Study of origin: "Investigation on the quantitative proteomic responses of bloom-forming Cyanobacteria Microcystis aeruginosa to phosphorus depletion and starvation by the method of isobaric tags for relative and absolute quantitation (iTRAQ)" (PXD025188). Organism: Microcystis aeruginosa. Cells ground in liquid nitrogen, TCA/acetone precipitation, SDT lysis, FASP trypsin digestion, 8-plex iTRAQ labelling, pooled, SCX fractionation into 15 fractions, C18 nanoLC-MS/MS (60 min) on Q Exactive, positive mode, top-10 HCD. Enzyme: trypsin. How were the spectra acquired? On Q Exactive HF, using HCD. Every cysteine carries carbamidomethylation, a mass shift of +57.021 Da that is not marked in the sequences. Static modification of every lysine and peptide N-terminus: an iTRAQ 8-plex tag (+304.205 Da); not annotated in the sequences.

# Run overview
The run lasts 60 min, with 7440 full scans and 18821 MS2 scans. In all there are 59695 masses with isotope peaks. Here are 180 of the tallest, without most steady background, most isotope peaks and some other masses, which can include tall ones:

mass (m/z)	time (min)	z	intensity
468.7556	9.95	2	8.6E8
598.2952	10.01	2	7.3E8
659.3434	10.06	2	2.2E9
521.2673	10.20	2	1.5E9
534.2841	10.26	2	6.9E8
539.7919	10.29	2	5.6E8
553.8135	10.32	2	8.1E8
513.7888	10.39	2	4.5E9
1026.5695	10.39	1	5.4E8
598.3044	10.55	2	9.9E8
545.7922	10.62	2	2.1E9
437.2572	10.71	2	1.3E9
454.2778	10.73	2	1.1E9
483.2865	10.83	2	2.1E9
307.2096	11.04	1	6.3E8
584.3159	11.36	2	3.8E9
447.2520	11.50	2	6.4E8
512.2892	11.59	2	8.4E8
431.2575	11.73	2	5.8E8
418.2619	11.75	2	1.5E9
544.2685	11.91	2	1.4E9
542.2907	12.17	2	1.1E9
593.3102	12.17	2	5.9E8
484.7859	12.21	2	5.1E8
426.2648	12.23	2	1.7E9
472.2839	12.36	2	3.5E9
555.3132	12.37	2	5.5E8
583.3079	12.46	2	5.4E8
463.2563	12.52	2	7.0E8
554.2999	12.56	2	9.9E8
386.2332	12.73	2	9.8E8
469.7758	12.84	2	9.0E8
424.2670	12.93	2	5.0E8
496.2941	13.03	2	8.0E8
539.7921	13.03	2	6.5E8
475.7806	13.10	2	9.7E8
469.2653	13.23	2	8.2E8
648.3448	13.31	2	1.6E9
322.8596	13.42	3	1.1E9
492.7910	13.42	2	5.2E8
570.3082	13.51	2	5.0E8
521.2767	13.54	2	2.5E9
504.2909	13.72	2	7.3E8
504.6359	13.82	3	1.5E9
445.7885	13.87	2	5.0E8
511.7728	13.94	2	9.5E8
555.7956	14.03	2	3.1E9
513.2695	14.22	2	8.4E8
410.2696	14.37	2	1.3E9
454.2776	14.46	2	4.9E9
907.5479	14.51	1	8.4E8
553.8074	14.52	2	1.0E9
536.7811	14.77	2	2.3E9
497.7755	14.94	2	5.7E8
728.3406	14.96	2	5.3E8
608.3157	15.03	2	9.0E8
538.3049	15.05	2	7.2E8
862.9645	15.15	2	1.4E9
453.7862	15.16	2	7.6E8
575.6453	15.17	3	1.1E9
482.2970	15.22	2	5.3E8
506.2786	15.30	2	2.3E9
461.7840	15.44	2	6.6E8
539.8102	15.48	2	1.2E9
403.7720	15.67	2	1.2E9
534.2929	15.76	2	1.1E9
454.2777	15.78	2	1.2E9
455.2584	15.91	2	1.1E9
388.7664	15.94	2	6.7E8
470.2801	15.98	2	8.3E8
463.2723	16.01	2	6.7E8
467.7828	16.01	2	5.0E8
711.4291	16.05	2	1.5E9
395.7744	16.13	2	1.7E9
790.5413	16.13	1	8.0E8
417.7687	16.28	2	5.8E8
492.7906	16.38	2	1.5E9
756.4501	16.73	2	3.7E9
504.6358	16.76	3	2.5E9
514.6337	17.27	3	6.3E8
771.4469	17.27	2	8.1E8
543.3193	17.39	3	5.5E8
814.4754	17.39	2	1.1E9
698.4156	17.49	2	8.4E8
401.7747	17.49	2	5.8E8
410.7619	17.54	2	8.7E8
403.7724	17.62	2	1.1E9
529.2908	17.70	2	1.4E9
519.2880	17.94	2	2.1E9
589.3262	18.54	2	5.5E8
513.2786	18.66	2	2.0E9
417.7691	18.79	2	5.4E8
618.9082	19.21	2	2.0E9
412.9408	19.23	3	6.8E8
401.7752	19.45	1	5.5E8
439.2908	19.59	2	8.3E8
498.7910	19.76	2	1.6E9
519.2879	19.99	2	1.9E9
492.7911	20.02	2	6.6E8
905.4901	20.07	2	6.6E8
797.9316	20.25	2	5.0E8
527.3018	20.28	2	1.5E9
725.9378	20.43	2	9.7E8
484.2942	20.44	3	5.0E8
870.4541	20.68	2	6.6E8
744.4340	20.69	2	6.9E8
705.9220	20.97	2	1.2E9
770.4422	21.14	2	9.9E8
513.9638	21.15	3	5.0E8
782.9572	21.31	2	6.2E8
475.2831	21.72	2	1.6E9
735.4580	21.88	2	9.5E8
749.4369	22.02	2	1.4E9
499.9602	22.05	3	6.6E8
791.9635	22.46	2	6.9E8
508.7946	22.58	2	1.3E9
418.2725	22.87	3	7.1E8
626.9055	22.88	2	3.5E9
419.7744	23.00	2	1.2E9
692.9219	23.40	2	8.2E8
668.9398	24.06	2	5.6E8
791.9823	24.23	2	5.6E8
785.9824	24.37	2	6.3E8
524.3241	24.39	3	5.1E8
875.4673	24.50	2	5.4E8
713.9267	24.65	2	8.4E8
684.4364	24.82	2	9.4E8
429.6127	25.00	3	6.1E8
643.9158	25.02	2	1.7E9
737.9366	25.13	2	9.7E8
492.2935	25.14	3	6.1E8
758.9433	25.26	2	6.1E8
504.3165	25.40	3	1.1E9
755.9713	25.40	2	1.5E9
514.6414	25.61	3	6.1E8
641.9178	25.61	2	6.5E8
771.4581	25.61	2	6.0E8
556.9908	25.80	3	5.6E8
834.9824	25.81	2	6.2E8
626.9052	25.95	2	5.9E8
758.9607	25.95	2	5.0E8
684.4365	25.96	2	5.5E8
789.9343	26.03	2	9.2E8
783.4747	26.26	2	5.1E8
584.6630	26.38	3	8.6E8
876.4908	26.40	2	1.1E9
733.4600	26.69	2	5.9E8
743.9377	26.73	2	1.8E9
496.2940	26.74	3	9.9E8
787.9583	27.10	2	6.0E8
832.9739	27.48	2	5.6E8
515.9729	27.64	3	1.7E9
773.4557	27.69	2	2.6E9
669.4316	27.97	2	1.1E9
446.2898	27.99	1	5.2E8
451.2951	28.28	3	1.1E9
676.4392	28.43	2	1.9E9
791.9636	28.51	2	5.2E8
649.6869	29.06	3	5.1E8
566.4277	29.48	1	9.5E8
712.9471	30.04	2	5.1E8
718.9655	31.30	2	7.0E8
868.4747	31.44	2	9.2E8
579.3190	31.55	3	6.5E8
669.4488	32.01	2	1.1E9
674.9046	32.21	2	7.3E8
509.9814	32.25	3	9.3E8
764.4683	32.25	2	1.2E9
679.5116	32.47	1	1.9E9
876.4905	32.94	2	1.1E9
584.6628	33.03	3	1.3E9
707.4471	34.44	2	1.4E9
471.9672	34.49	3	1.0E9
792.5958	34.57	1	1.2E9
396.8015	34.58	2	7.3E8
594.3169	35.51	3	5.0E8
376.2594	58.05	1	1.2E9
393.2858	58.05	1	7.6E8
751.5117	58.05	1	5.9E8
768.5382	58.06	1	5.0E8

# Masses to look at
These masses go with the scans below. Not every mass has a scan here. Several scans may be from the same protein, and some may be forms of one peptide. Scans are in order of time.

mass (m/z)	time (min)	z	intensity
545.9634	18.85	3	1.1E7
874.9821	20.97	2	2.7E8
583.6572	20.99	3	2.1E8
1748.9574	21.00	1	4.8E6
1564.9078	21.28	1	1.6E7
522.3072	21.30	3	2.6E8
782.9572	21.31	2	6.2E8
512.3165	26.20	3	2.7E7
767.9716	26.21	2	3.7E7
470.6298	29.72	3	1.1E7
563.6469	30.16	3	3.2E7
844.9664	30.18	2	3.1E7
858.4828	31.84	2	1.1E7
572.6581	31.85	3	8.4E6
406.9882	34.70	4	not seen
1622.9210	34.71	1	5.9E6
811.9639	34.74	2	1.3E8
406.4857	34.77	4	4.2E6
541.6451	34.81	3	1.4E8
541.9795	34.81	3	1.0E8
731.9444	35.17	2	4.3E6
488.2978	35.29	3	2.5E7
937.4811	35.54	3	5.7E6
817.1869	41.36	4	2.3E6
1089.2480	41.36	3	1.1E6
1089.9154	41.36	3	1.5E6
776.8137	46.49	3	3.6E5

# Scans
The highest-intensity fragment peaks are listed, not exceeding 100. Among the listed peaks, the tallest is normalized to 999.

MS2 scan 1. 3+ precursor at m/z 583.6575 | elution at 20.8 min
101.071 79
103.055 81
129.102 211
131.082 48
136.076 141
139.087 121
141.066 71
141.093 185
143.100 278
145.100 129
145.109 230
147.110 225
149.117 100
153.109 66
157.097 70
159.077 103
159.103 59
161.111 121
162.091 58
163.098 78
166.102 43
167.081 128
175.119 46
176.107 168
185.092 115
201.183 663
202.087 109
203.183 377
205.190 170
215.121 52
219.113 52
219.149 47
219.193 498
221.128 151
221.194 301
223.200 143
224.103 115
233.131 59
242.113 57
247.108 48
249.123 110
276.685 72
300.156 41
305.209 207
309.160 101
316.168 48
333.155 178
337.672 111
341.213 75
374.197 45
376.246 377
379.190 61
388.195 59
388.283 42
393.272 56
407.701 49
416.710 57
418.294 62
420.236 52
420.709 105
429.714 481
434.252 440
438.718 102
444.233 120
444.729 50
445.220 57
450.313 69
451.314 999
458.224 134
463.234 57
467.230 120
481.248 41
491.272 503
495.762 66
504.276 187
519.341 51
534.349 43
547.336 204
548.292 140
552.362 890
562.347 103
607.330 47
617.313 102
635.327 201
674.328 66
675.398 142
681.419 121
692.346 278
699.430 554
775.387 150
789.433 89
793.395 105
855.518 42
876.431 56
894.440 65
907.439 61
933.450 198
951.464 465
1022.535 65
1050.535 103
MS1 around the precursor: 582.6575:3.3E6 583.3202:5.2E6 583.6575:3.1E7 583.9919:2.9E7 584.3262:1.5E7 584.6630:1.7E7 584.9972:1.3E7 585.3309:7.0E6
Ions assigned:
ion	m/z
y1	451.314
y2	552.362
y3	699.430
b2	491.272
b8	951.464
b1	376.246
b5	692.346
intact tag	305.209
b4	635.327
b8-H2O	933.450
b6-H2O	775.387
b3	548.292
y3-H2O	681.419
b6	793.395
b9	1050.535
b4-H2O	617.313
y3-H2O^2	341.213
y2^2	276.685
b5-H2O	674.328
a9	1022.535
b7	894.440
b7-H2O	876.431
y10^3	420.236
a4	607.330
y2-H2O	534.349
y5	855.518
Interpretation: ADGSGTTGVFTK
Probability correct: 0.99
From: Phosphate-binding protein (pstS, B0JWI0)

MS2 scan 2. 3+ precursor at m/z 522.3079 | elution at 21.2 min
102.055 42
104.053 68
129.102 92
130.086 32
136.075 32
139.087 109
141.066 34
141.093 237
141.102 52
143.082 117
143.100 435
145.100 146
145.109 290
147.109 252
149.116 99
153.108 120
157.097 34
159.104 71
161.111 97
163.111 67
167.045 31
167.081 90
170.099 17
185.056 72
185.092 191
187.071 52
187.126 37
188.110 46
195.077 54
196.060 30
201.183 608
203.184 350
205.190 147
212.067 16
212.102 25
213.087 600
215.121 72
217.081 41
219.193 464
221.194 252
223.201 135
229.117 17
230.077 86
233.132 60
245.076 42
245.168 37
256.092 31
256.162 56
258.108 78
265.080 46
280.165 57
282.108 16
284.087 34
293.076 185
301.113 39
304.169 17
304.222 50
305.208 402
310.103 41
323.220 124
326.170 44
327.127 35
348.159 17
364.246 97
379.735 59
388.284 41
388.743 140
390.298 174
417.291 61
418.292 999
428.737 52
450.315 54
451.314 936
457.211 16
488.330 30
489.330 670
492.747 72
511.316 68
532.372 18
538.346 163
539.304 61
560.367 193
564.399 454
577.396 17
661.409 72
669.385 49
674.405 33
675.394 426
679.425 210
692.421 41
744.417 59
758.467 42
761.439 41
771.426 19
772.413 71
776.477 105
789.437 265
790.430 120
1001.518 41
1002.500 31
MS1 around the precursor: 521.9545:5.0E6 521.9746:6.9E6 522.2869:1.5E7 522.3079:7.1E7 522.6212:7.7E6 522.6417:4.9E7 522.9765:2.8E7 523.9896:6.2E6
Ions assigned:
ion	m/z
b1	418.292
y1	451.314
b2	489.330
y2	564.399
b4	675.394
intact tag	305.208
b5	789.437
y3	679.425
b3	560.367
a1	390.298
y4^2	388.743
y4	776.477
int(AAD)	258.108
y3-H2O	661.409
b5-NH3	772.413
y4-H2O^2	379.735
int(PDL)	326.170
y4-H2O	758.467
b7	1001.518
a5	761.439
int(ADN)	301.113
int(DNP)	327.127
b5-H2O	771.426
a3	532.372
Interpretation: IAADNPDLK
Probability correct: 0.99
From: Phosphate-binding protein (pstS, B0JWI0)

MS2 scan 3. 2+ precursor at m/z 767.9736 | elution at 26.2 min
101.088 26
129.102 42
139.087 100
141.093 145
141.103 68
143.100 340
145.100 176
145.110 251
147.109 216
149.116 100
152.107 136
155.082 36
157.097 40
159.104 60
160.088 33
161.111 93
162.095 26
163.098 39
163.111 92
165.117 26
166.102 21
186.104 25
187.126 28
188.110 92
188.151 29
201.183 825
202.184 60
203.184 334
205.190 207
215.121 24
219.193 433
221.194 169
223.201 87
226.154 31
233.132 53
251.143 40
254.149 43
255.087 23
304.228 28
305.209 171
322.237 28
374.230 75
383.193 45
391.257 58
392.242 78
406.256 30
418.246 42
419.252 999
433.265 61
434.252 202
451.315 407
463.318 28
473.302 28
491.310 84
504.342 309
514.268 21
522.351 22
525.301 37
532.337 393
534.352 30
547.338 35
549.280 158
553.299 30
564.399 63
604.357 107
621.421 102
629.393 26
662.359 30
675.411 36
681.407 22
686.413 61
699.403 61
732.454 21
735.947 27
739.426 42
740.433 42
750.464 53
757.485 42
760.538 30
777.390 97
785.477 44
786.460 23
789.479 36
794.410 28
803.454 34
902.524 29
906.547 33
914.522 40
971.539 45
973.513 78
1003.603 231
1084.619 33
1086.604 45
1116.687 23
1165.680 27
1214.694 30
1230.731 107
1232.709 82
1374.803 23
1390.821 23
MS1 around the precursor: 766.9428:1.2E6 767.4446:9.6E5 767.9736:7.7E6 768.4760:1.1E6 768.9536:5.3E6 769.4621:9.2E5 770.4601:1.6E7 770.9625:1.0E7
Ions assigned:
ion	m/z
b1	419.252
y1	451.315
b2	532.337
a2	504.342
y7	1003.603
intact tag	305.209
y3	621.421
y2	564.399
b4	686.413
a1	391.257
y4	750.464
b7	971.539
int(PGVE)	383.193
b5	785.477
int(PGV)	254.149
a5	757.485
b6	914.522
b8	1084.619
y6	906.547
int(PGVEGL)	553.299
b3	629.393
y8	1116.687
y4-H2O	732.454
Interpretation: NLPGVEGLK
Probability correct: 0.99
From: Phosphate-binding protein (pstS, B0JWI0)

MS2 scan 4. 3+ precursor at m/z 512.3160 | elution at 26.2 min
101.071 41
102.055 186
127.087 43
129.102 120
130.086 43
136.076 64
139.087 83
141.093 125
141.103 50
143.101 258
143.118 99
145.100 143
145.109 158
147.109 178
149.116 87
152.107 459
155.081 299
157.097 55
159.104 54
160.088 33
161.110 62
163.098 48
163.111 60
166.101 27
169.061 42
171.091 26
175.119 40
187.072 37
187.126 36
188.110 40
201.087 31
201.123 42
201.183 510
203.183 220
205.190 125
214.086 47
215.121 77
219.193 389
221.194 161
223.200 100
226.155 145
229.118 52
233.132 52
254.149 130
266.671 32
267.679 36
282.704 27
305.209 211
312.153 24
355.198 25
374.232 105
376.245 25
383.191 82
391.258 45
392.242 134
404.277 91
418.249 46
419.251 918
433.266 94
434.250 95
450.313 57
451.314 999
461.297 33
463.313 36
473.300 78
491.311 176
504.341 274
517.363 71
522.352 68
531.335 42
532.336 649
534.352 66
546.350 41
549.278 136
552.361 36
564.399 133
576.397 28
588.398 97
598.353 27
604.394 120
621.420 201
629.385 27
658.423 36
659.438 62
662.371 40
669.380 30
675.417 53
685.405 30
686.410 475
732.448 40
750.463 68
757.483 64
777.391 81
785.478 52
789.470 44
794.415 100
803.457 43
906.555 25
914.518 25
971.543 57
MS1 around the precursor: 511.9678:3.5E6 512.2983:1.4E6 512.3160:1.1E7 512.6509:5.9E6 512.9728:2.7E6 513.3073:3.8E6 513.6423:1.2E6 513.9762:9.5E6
Same neutral mass as scan 3, at another charge and at about the same time. The peaks in common include that scan's b5, b6, b7, y1, y2, y3, y4 and y6.
Ions assigned:
ion	m/z
y1	451.314
b1	419.251
b2	532.336
b4	686.410
a2	504.341
intact tag	305.209
y3	621.420
Imm-E	102.055
y2	564.399
int(PGV)	254.149
y3-NH3	604.394
int(PGVE)	383.191
y4	750.463
a5	757.483
b7	971.543
b5	785.478
a1	391.258
y4-H2O	732.448
b4-NH3	669.380
b3	629.385
y2^2	282.704
b6	914.518
y6	906.555
Interpretation: NLPGVEGLK
Probability correct: 0.99
From: Phosphate-binding protein (pstS, B0JWI0)

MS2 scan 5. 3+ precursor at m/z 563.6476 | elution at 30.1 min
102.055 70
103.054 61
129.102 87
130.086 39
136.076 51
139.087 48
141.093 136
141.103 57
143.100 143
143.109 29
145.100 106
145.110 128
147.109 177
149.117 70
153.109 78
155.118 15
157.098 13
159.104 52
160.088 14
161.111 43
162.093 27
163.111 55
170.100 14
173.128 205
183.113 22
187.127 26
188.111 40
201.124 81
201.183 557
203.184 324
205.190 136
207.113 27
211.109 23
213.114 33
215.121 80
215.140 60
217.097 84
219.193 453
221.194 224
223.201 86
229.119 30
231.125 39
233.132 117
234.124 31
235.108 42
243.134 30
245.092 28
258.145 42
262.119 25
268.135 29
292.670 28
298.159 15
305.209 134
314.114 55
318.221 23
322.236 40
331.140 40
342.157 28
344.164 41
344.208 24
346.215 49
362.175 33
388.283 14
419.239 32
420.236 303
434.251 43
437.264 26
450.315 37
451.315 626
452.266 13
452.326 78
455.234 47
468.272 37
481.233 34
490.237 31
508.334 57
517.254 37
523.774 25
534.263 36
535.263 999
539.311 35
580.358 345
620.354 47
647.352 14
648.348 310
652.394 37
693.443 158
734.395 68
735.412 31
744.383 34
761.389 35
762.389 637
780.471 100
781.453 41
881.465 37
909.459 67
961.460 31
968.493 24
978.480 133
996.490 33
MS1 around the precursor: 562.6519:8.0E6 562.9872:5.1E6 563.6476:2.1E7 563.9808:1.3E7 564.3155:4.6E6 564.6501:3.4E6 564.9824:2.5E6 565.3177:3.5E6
Ions assigned:
ion	m/z
b2	535.263
b4	762.389
y1	451.315
y2	580.358
b3	648.348
b1	420.236
y3	693.443
intact tag	305.209
b6-H2O	978.480
y4	780.471
Imm-E	102.055
a4	734.395
b5	909.459
a3	620.354
b2-H2O	517.254
a5	881.465
b4-H2O	744.383
b6	996.490
a6	968.493
Interpretation: DDLNFSLEK
Probability correct: 0.99
From: Uncharacterized protein (MAE_33720, B0JMA9)

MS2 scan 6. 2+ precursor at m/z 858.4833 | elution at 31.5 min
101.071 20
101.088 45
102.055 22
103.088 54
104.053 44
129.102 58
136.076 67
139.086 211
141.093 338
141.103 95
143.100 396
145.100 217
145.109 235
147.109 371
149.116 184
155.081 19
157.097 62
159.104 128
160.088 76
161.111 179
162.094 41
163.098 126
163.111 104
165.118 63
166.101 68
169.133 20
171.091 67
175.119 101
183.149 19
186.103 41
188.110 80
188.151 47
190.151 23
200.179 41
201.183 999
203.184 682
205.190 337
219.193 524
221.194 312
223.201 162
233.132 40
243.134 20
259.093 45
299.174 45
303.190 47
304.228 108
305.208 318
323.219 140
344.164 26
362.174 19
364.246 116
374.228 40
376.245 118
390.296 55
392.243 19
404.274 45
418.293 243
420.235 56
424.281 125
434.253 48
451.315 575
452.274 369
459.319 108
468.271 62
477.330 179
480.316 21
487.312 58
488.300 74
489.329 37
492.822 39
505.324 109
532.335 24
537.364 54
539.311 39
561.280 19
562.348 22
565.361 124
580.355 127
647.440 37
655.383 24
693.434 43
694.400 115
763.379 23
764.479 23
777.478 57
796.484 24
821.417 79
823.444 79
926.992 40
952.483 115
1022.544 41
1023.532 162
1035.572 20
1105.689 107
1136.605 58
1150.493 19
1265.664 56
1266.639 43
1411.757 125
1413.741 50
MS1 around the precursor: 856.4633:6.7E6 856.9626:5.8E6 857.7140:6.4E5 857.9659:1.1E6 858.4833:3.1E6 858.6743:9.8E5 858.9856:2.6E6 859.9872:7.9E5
Ions assigned:
ion	m/z
y1	451.315
b1	452.274
intact tag	305.208
b6	1023.532
y2	580.355
a1	424.281
b2	565.361
b3	694.400
b5	952.483
b4	823.444
b7	1136.605
b8	1265.664
a2	537.364
y3	693.434
y6	1022.544
y4-NH3^2	374.228
y4	764.479
y2-H2O	562.348
Imm-E	102.055
Interpretation: FLEEEAIEK
Probability correct: 0.99
From: DUF2488 family protein (MAE_23930, B0JH63)

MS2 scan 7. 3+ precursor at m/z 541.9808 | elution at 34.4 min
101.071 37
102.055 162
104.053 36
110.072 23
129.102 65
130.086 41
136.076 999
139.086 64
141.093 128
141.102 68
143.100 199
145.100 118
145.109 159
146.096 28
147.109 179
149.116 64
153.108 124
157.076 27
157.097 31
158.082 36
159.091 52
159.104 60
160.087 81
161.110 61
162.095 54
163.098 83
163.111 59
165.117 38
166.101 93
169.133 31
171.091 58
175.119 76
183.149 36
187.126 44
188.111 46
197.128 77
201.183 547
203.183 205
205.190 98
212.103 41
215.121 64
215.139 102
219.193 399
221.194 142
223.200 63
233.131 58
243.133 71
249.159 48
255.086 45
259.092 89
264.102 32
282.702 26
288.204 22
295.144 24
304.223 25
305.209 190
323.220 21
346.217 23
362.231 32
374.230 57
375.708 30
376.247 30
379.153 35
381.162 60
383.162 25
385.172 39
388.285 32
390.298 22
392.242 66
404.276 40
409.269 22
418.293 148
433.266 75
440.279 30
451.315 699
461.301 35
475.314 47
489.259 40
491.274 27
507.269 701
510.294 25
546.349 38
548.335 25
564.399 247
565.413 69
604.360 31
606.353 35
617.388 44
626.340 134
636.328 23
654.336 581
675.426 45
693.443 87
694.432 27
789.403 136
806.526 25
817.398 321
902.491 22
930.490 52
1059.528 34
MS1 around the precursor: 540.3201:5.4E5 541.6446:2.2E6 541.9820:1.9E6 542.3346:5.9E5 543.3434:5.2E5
Ions assigned:
ion	m/z
Imm-Y	136.076
b2	507.269
y1	451.315
b3	654.336
b4	817.398
y2	564.399
intact tag	305.209
Imm-E	102.055
a4	789.403
a3	626.340
int(LE-CO)	215.139
y3	693.443
int(LE)	243.133
b1	392.242
b5	930.490
y3-H2O	675.426
b2-H2O	489.259
b6	1059.528
y2^2	282.702
y4	806.526
b3-H2O	636.328
a5	902.491
Interpretation: SDFYLELK as its M+1 isotope
Probability correct: 0.99
From: Uncharacterized protein (MAE_15680, B0JV56)

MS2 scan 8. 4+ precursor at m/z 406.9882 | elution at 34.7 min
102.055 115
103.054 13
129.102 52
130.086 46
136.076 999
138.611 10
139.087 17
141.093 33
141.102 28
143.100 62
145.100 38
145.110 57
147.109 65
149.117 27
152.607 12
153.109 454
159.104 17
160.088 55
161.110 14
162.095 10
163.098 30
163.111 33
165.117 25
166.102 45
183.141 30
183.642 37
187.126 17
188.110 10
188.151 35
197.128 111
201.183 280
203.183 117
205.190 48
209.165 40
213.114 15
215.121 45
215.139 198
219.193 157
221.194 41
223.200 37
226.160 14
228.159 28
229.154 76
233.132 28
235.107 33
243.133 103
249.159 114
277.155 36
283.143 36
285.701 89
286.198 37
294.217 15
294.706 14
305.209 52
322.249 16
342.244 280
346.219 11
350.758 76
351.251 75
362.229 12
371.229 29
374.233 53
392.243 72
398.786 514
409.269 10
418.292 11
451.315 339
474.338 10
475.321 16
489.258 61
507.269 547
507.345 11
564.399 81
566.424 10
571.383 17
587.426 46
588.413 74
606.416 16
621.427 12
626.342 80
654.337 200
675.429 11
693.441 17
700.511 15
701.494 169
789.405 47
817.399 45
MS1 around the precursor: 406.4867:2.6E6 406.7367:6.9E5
Ions assigned:
ion	m/z
Imm-Y	136.076
b2	507.269
y1	451.315
b3	654.337
Imm-E	102.055
y2	564.399
a3	626.342
b1	392.243
b2-H2O	489.258
intact tag	305.209
a4	789.405
b4	817.399
y3	693.441
y1^2	226.160
y3-H2O	675.429
Interpretation: SDFYLELK as its M+2 isotope
Probability correct: 0.99
From: Uncharacterized protein (MAE_15680, B0JV56)

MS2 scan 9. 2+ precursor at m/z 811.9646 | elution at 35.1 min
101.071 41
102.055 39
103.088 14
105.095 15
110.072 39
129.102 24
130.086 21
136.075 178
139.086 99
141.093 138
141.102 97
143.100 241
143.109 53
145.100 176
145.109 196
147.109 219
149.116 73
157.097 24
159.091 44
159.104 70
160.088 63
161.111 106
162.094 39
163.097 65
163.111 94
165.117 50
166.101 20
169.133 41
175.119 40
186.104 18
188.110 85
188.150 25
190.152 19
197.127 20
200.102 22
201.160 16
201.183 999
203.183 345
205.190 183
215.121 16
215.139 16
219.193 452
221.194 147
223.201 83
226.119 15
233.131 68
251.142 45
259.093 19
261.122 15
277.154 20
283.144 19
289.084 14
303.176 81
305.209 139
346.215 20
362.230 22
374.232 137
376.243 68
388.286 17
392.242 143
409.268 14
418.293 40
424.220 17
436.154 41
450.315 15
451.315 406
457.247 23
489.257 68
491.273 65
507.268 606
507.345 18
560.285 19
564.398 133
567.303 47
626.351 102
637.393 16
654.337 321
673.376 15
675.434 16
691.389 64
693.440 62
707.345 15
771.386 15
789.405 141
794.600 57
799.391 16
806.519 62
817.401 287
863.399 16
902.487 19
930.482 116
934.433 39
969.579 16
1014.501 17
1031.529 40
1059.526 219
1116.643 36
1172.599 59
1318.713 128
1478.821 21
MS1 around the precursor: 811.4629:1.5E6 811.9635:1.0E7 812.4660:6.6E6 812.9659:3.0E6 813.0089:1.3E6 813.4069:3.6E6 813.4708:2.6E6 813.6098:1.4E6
Ions assigned:
ion	m/z
b2	507.268
y1	451.315
b3	654.337
b4	817.401
b6	1059.526
Imm-Y	136.075
b1	392.242
a4	789.405
intact tag	305.209
y2	564.398
b5	930.482
a3	626.351
b2-H2O	489.257
y3	693.440
y4	806.519
b7	1172.599
a6	1031.529
Imm-E	102.055
y6	1116.643
a5	902.487
int(FYL)	424.220
y5	969.579
b4-H2O	799.391
y3-H2O	675.434
Interpretation: SDFYLELK
Probability correct: 0.99
From: Uncharacterized protein (MAE_15680, B0JV56)

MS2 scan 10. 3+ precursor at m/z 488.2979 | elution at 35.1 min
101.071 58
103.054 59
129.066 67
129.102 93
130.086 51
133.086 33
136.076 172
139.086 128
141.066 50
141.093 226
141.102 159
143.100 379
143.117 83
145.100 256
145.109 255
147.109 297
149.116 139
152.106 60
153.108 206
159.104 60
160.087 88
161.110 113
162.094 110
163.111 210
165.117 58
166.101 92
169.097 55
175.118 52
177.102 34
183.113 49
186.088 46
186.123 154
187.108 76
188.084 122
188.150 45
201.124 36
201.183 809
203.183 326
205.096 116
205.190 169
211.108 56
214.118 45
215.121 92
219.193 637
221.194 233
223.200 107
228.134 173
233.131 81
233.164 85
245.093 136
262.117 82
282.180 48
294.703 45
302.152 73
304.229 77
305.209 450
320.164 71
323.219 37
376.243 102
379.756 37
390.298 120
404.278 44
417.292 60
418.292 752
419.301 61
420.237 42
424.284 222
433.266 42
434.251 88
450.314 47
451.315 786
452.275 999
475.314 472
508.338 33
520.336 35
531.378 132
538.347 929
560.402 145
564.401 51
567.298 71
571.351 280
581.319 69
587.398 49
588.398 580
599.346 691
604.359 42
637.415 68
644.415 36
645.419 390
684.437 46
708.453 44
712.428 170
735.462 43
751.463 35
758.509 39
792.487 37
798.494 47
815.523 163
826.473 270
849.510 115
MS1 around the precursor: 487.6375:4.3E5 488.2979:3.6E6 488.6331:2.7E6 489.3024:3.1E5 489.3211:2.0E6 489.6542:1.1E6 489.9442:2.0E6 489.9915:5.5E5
Ions assigned:
ion	m/z
b1	452.275
y2	538.347
y1	451.315
b2	599.346
intact tag	305.209
a2	571.351
b4	826.473
a1	424.284
b3	712.428
y3	637.415
a3	684.437
y2-H2O	520.336
y4	751.463
Interpretation: FFLNVSK
Probability correct: 0.99
From: Polyphosphate kinase-2-related domain-containing protein (MAE_61320, B0JKA0)

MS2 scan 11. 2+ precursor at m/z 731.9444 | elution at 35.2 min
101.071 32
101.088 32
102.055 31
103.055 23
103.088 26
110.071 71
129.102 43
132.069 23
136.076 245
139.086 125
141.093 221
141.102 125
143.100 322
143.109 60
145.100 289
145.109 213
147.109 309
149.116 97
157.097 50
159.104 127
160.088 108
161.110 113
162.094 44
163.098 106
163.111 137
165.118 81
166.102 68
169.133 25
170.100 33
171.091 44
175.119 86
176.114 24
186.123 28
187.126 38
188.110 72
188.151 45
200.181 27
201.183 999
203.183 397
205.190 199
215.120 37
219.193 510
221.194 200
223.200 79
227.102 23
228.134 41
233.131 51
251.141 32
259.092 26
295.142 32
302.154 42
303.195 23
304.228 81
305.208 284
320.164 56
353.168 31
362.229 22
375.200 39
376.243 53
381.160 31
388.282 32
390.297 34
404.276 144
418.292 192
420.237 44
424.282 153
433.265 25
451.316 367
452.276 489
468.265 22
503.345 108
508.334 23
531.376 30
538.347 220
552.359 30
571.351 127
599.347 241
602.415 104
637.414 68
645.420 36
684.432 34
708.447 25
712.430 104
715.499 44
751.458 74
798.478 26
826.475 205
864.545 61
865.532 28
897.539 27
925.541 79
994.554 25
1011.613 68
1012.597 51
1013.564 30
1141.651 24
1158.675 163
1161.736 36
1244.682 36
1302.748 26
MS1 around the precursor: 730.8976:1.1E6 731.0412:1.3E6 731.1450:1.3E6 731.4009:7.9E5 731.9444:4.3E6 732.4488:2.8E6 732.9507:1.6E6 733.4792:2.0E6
Same neutral mass as scan 10, in a different charge state and at about the same time. Shared peaks include that scan's b1, b2, b3, b4, y1, y2, y3 and y4.
Ions assigned:
ion	m/z
b1	452.276
y1	451.316
intact tag	305.208
b2	599.347
y2	538.347
b4	826.475
a1	424.282
a2	571.351
b3	712.430
b5	925.541
y4	751.458
y3	637.414
y6	1011.613
y5	864.545
int(FLN)	375.200
a3	684.432
a4	798.478
b6-H2O	994.554
Interpretation: FFLNVSK
Probability correct: 0.99
From: Polyphosphate kinase-2-related domain-containing protein (MAE_61320, B0JKA0)

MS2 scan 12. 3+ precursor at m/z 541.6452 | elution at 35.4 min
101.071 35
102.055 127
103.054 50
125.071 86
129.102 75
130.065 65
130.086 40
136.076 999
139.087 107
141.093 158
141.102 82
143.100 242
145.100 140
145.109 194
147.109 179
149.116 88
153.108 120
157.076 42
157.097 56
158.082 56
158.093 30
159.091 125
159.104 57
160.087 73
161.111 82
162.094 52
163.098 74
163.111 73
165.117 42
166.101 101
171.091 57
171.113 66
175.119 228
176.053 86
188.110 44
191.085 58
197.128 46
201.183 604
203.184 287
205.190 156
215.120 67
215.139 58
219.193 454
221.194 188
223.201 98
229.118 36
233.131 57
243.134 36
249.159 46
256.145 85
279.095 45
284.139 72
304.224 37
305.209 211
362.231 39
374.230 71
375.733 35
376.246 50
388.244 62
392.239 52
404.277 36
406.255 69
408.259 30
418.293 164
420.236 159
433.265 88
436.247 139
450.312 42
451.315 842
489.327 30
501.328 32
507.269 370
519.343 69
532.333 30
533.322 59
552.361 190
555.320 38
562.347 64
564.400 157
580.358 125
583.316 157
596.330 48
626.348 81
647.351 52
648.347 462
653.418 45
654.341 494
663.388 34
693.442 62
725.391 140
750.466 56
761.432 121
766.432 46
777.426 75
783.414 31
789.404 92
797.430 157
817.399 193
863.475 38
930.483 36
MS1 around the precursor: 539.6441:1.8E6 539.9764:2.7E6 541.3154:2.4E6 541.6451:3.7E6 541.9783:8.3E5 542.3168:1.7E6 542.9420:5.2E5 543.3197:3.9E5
The same neutral mass as scan 9, in a different charge state and at about the same time. The peaks in common include scan 9's b1, b2, b3, b4, b5, y1, y2 and y3.
Ions assigned:
ion	m/z
Imm-Y	136.076
y1	451.315
b3	654.341
b2	507.269
intact tag	305.209
b4	817.399
y2	564.400
Imm-E	102.055
a4	789.404
a3	626.348
y3	693.442
b1	392.239
b5	930.483
Interpretation: SDFYLELK
Probability correct: 0.99
From: Uncharacterized protein (MAE_15680, B0JV56)

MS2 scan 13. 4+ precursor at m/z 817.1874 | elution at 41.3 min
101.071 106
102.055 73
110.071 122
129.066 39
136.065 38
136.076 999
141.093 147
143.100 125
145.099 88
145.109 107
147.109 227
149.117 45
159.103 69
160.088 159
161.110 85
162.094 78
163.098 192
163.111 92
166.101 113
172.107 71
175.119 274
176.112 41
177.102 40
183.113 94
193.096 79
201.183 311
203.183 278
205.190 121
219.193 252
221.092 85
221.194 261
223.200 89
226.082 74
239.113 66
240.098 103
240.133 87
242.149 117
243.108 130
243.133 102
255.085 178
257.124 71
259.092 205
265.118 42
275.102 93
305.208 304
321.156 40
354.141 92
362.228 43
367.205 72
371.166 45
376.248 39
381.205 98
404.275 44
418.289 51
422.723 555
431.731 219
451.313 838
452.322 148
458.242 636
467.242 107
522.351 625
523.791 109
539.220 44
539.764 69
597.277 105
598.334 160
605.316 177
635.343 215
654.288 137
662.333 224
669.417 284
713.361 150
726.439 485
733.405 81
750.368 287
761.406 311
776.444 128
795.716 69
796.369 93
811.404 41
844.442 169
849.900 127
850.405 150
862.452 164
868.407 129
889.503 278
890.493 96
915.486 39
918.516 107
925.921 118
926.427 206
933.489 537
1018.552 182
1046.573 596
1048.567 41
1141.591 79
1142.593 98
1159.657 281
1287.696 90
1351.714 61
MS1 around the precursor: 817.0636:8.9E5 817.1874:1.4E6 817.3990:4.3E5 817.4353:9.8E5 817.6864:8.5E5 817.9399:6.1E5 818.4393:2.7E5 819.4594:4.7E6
Ions assigned:
ion	m/z
Imm-Y	136.076
y1	451.313
y2	522.351
b8	1046.573
b7	933.489
y4	726.439
b5	761.406
y3	669.417
b9	1159.657
y5	889.503
b4	662.333
y6	1018.552
b3	605.316
b6-H2O	844.442
b6	862.452
Imm-Q	101.071
Imm-E	102.055
y9	1351.714
int(QQN)	371.166
b1	362.228
b7-H2O	915.486
Interpretation: GNEGVTALIQQNQGSIGYIEYGFAK
Probability correct: 0.99
From: Phosphate-binding protein (pstS, B0JWI0)

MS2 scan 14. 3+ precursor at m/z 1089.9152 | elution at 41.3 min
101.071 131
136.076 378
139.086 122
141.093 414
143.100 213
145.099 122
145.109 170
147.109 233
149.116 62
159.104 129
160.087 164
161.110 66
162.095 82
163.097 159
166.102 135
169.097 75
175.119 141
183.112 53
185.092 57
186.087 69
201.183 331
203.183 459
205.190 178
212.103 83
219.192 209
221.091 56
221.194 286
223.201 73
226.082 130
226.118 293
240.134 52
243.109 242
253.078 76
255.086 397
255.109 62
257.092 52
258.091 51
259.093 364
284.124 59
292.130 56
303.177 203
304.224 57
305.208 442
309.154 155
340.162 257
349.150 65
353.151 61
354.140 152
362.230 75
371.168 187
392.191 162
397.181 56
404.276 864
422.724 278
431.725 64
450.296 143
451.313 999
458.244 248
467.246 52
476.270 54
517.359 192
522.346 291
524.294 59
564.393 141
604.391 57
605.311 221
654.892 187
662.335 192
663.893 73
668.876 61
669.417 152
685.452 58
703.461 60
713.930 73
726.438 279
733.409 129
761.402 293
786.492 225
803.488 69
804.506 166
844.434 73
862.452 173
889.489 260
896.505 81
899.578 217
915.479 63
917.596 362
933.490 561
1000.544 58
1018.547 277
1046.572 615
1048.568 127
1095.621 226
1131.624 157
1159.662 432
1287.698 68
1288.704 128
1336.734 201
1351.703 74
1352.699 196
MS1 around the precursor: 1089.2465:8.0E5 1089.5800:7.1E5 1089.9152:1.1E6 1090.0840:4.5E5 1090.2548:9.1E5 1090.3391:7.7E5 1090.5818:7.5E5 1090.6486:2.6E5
Ions assigned:
ion	m/z
y1	451.313
b8	1046.572
b7	933.490
intact tag	305.208
b9	1159.662
Imm-Y	136.076
b5	761.402
y2	522.346
y4	726.438
y6	1018.547
y5	889.489
b3	605.311
y9 isotope	1352.699
b4	662.335
b6	862.452
y7	1131.624
y3	669.417
Imm-Q	101.071
a5	733.409
b10 isotope	1288.704
b1	362.230
y9	1351.703
b6-H2O	844.434
b10	1287.698
b7-H2O	915.479
y6-H2O	1000.544
b2	476.270
Interpretation: GNEGVTALIQQNQGSIGYIEYGFAK as its M+2 isotope
Probability correct: 0.85
Could also be: GNEGVTALIQQN[Deamidated]QGSIGYIEYGFAK as its M+1 isotope (confidence 0.05)
A deamidated peptide is hard to tell from a heavier isotope of the unmodified one.
From: Phosphate-binding protein (pstS, B0JWI0)

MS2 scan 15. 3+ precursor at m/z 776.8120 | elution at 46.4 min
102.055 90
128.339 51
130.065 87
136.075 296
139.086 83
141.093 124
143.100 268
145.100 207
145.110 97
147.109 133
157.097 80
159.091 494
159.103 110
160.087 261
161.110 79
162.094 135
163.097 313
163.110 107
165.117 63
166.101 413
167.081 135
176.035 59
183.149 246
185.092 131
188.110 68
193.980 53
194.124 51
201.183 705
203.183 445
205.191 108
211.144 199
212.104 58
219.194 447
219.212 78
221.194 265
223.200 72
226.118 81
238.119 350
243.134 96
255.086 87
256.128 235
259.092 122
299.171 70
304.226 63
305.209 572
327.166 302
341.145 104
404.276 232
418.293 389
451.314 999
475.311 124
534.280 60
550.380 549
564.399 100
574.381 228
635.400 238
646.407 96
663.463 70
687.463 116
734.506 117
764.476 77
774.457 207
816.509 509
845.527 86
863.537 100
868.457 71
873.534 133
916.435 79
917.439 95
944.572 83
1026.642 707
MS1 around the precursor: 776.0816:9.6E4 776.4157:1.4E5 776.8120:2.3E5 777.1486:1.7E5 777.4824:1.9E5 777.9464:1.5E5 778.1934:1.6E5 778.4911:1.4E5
Ions assigned:
ion	m/z
y1	451.314
b7	1026.642
intact tag	305.209
y2	550.380
b5	816.509
int(PSA)	256.128
b1	404.276
b3	574.381
b2	475.311
y4	734.506
b4	687.463
y5	863.537
Imm-E	102.055
y5-H2O	845.527
y3	663.463
Interpretation: VAVLEPIPSAALEAIVK
Probability correct: 0.99
From: Uncharacterized protein (MAE_33720, B0JMA9)

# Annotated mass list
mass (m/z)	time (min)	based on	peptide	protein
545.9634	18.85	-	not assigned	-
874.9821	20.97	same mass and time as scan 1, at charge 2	ADGSGTTGVFTK	pstS
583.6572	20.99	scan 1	ADGSGTTGVFTK	pstS
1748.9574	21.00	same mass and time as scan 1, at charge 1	ADGSGTTGVFTK	pstS
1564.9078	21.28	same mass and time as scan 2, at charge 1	IAADNPDLK	pstS
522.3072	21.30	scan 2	IAADNPDLK	pstS
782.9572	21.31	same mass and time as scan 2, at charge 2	IAADNPDLK	pstS
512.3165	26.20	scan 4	NLPGVEGLK	pstS
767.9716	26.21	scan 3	NLPGVEGLK	pstS
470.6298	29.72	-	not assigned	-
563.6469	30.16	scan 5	DDLNFSLEK	Uncharacterized protein (B0JMA9)
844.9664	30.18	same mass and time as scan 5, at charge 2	DDLNFSLEK	Uncharacterized protein (B0JMA9)
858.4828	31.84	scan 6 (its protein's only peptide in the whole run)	FLEEEAIEK	DUF2488 family protein (B0JH63) (rests on one peptide)
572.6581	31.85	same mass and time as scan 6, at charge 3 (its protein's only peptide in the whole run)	FLEEEAIEK	DUF2488 family protein (B0JH63) (rests on one peptide)
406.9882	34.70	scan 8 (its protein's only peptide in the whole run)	SDFYLELK as its M+2 isotope	Uncharacterized protein (B0JV56) (rests on one peptide)
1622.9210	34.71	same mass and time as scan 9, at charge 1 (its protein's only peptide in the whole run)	SDFYLELK	Uncharacterized protein (B0JV56) (rests on one peptide)
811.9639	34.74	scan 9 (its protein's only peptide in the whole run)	SDFYLELK	Uncharacterized protein (B0JV56) (rests on one peptide)
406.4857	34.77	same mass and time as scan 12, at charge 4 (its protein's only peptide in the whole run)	SDFYLELK	Uncharacterized protein (B0JV56) (rests on one peptide)
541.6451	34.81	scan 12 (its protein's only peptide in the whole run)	SDFYLELK	Uncharacterized protein (B0JV56) (rests on one peptide)
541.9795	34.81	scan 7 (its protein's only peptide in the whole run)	SDFYLELK as its M+1 isotope	Uncharacterized protein (B0JV56) (rests on one peptide)
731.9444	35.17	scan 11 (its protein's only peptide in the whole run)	FFLNVSK	Polyphosphate kinase-2-related domain-containing protein (B0JKA0) (rests on one peptide)
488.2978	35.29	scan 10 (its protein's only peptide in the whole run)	FFLNVSK	Polyphosphate kinase-2-related domain-containing protein (B0JKA0) (rests on one peptide)
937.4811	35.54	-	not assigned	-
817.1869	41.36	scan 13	GNEGVTALIQQNQGSIGYIEYGFAK	pstS
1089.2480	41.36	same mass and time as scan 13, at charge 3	GNEGVTALIQQNQGSIGYIEYGFAK	pstS
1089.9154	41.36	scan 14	GNEGVTALIQQNQGSIGYIEYGFAK as its M+2 isotope	pstS
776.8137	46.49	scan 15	VAVLEPIPSAALEAIVK	Uncharacterized protein (B0JMA9)

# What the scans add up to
- Scans 1, 2, 3, 4, 13 and 14: 4 peptides of Phosphate-binding protein (pstS, B0JWI0). These scans cover residues 135-143, 165-173, 185-196 and 229-253 of its 373 residues.
- Scans 5 and 15: 2 peptides of Uncharacterized protein (MAE_33720, B0JMA9). These scans cover residues 37-53 and 120-128 of its 154 residues.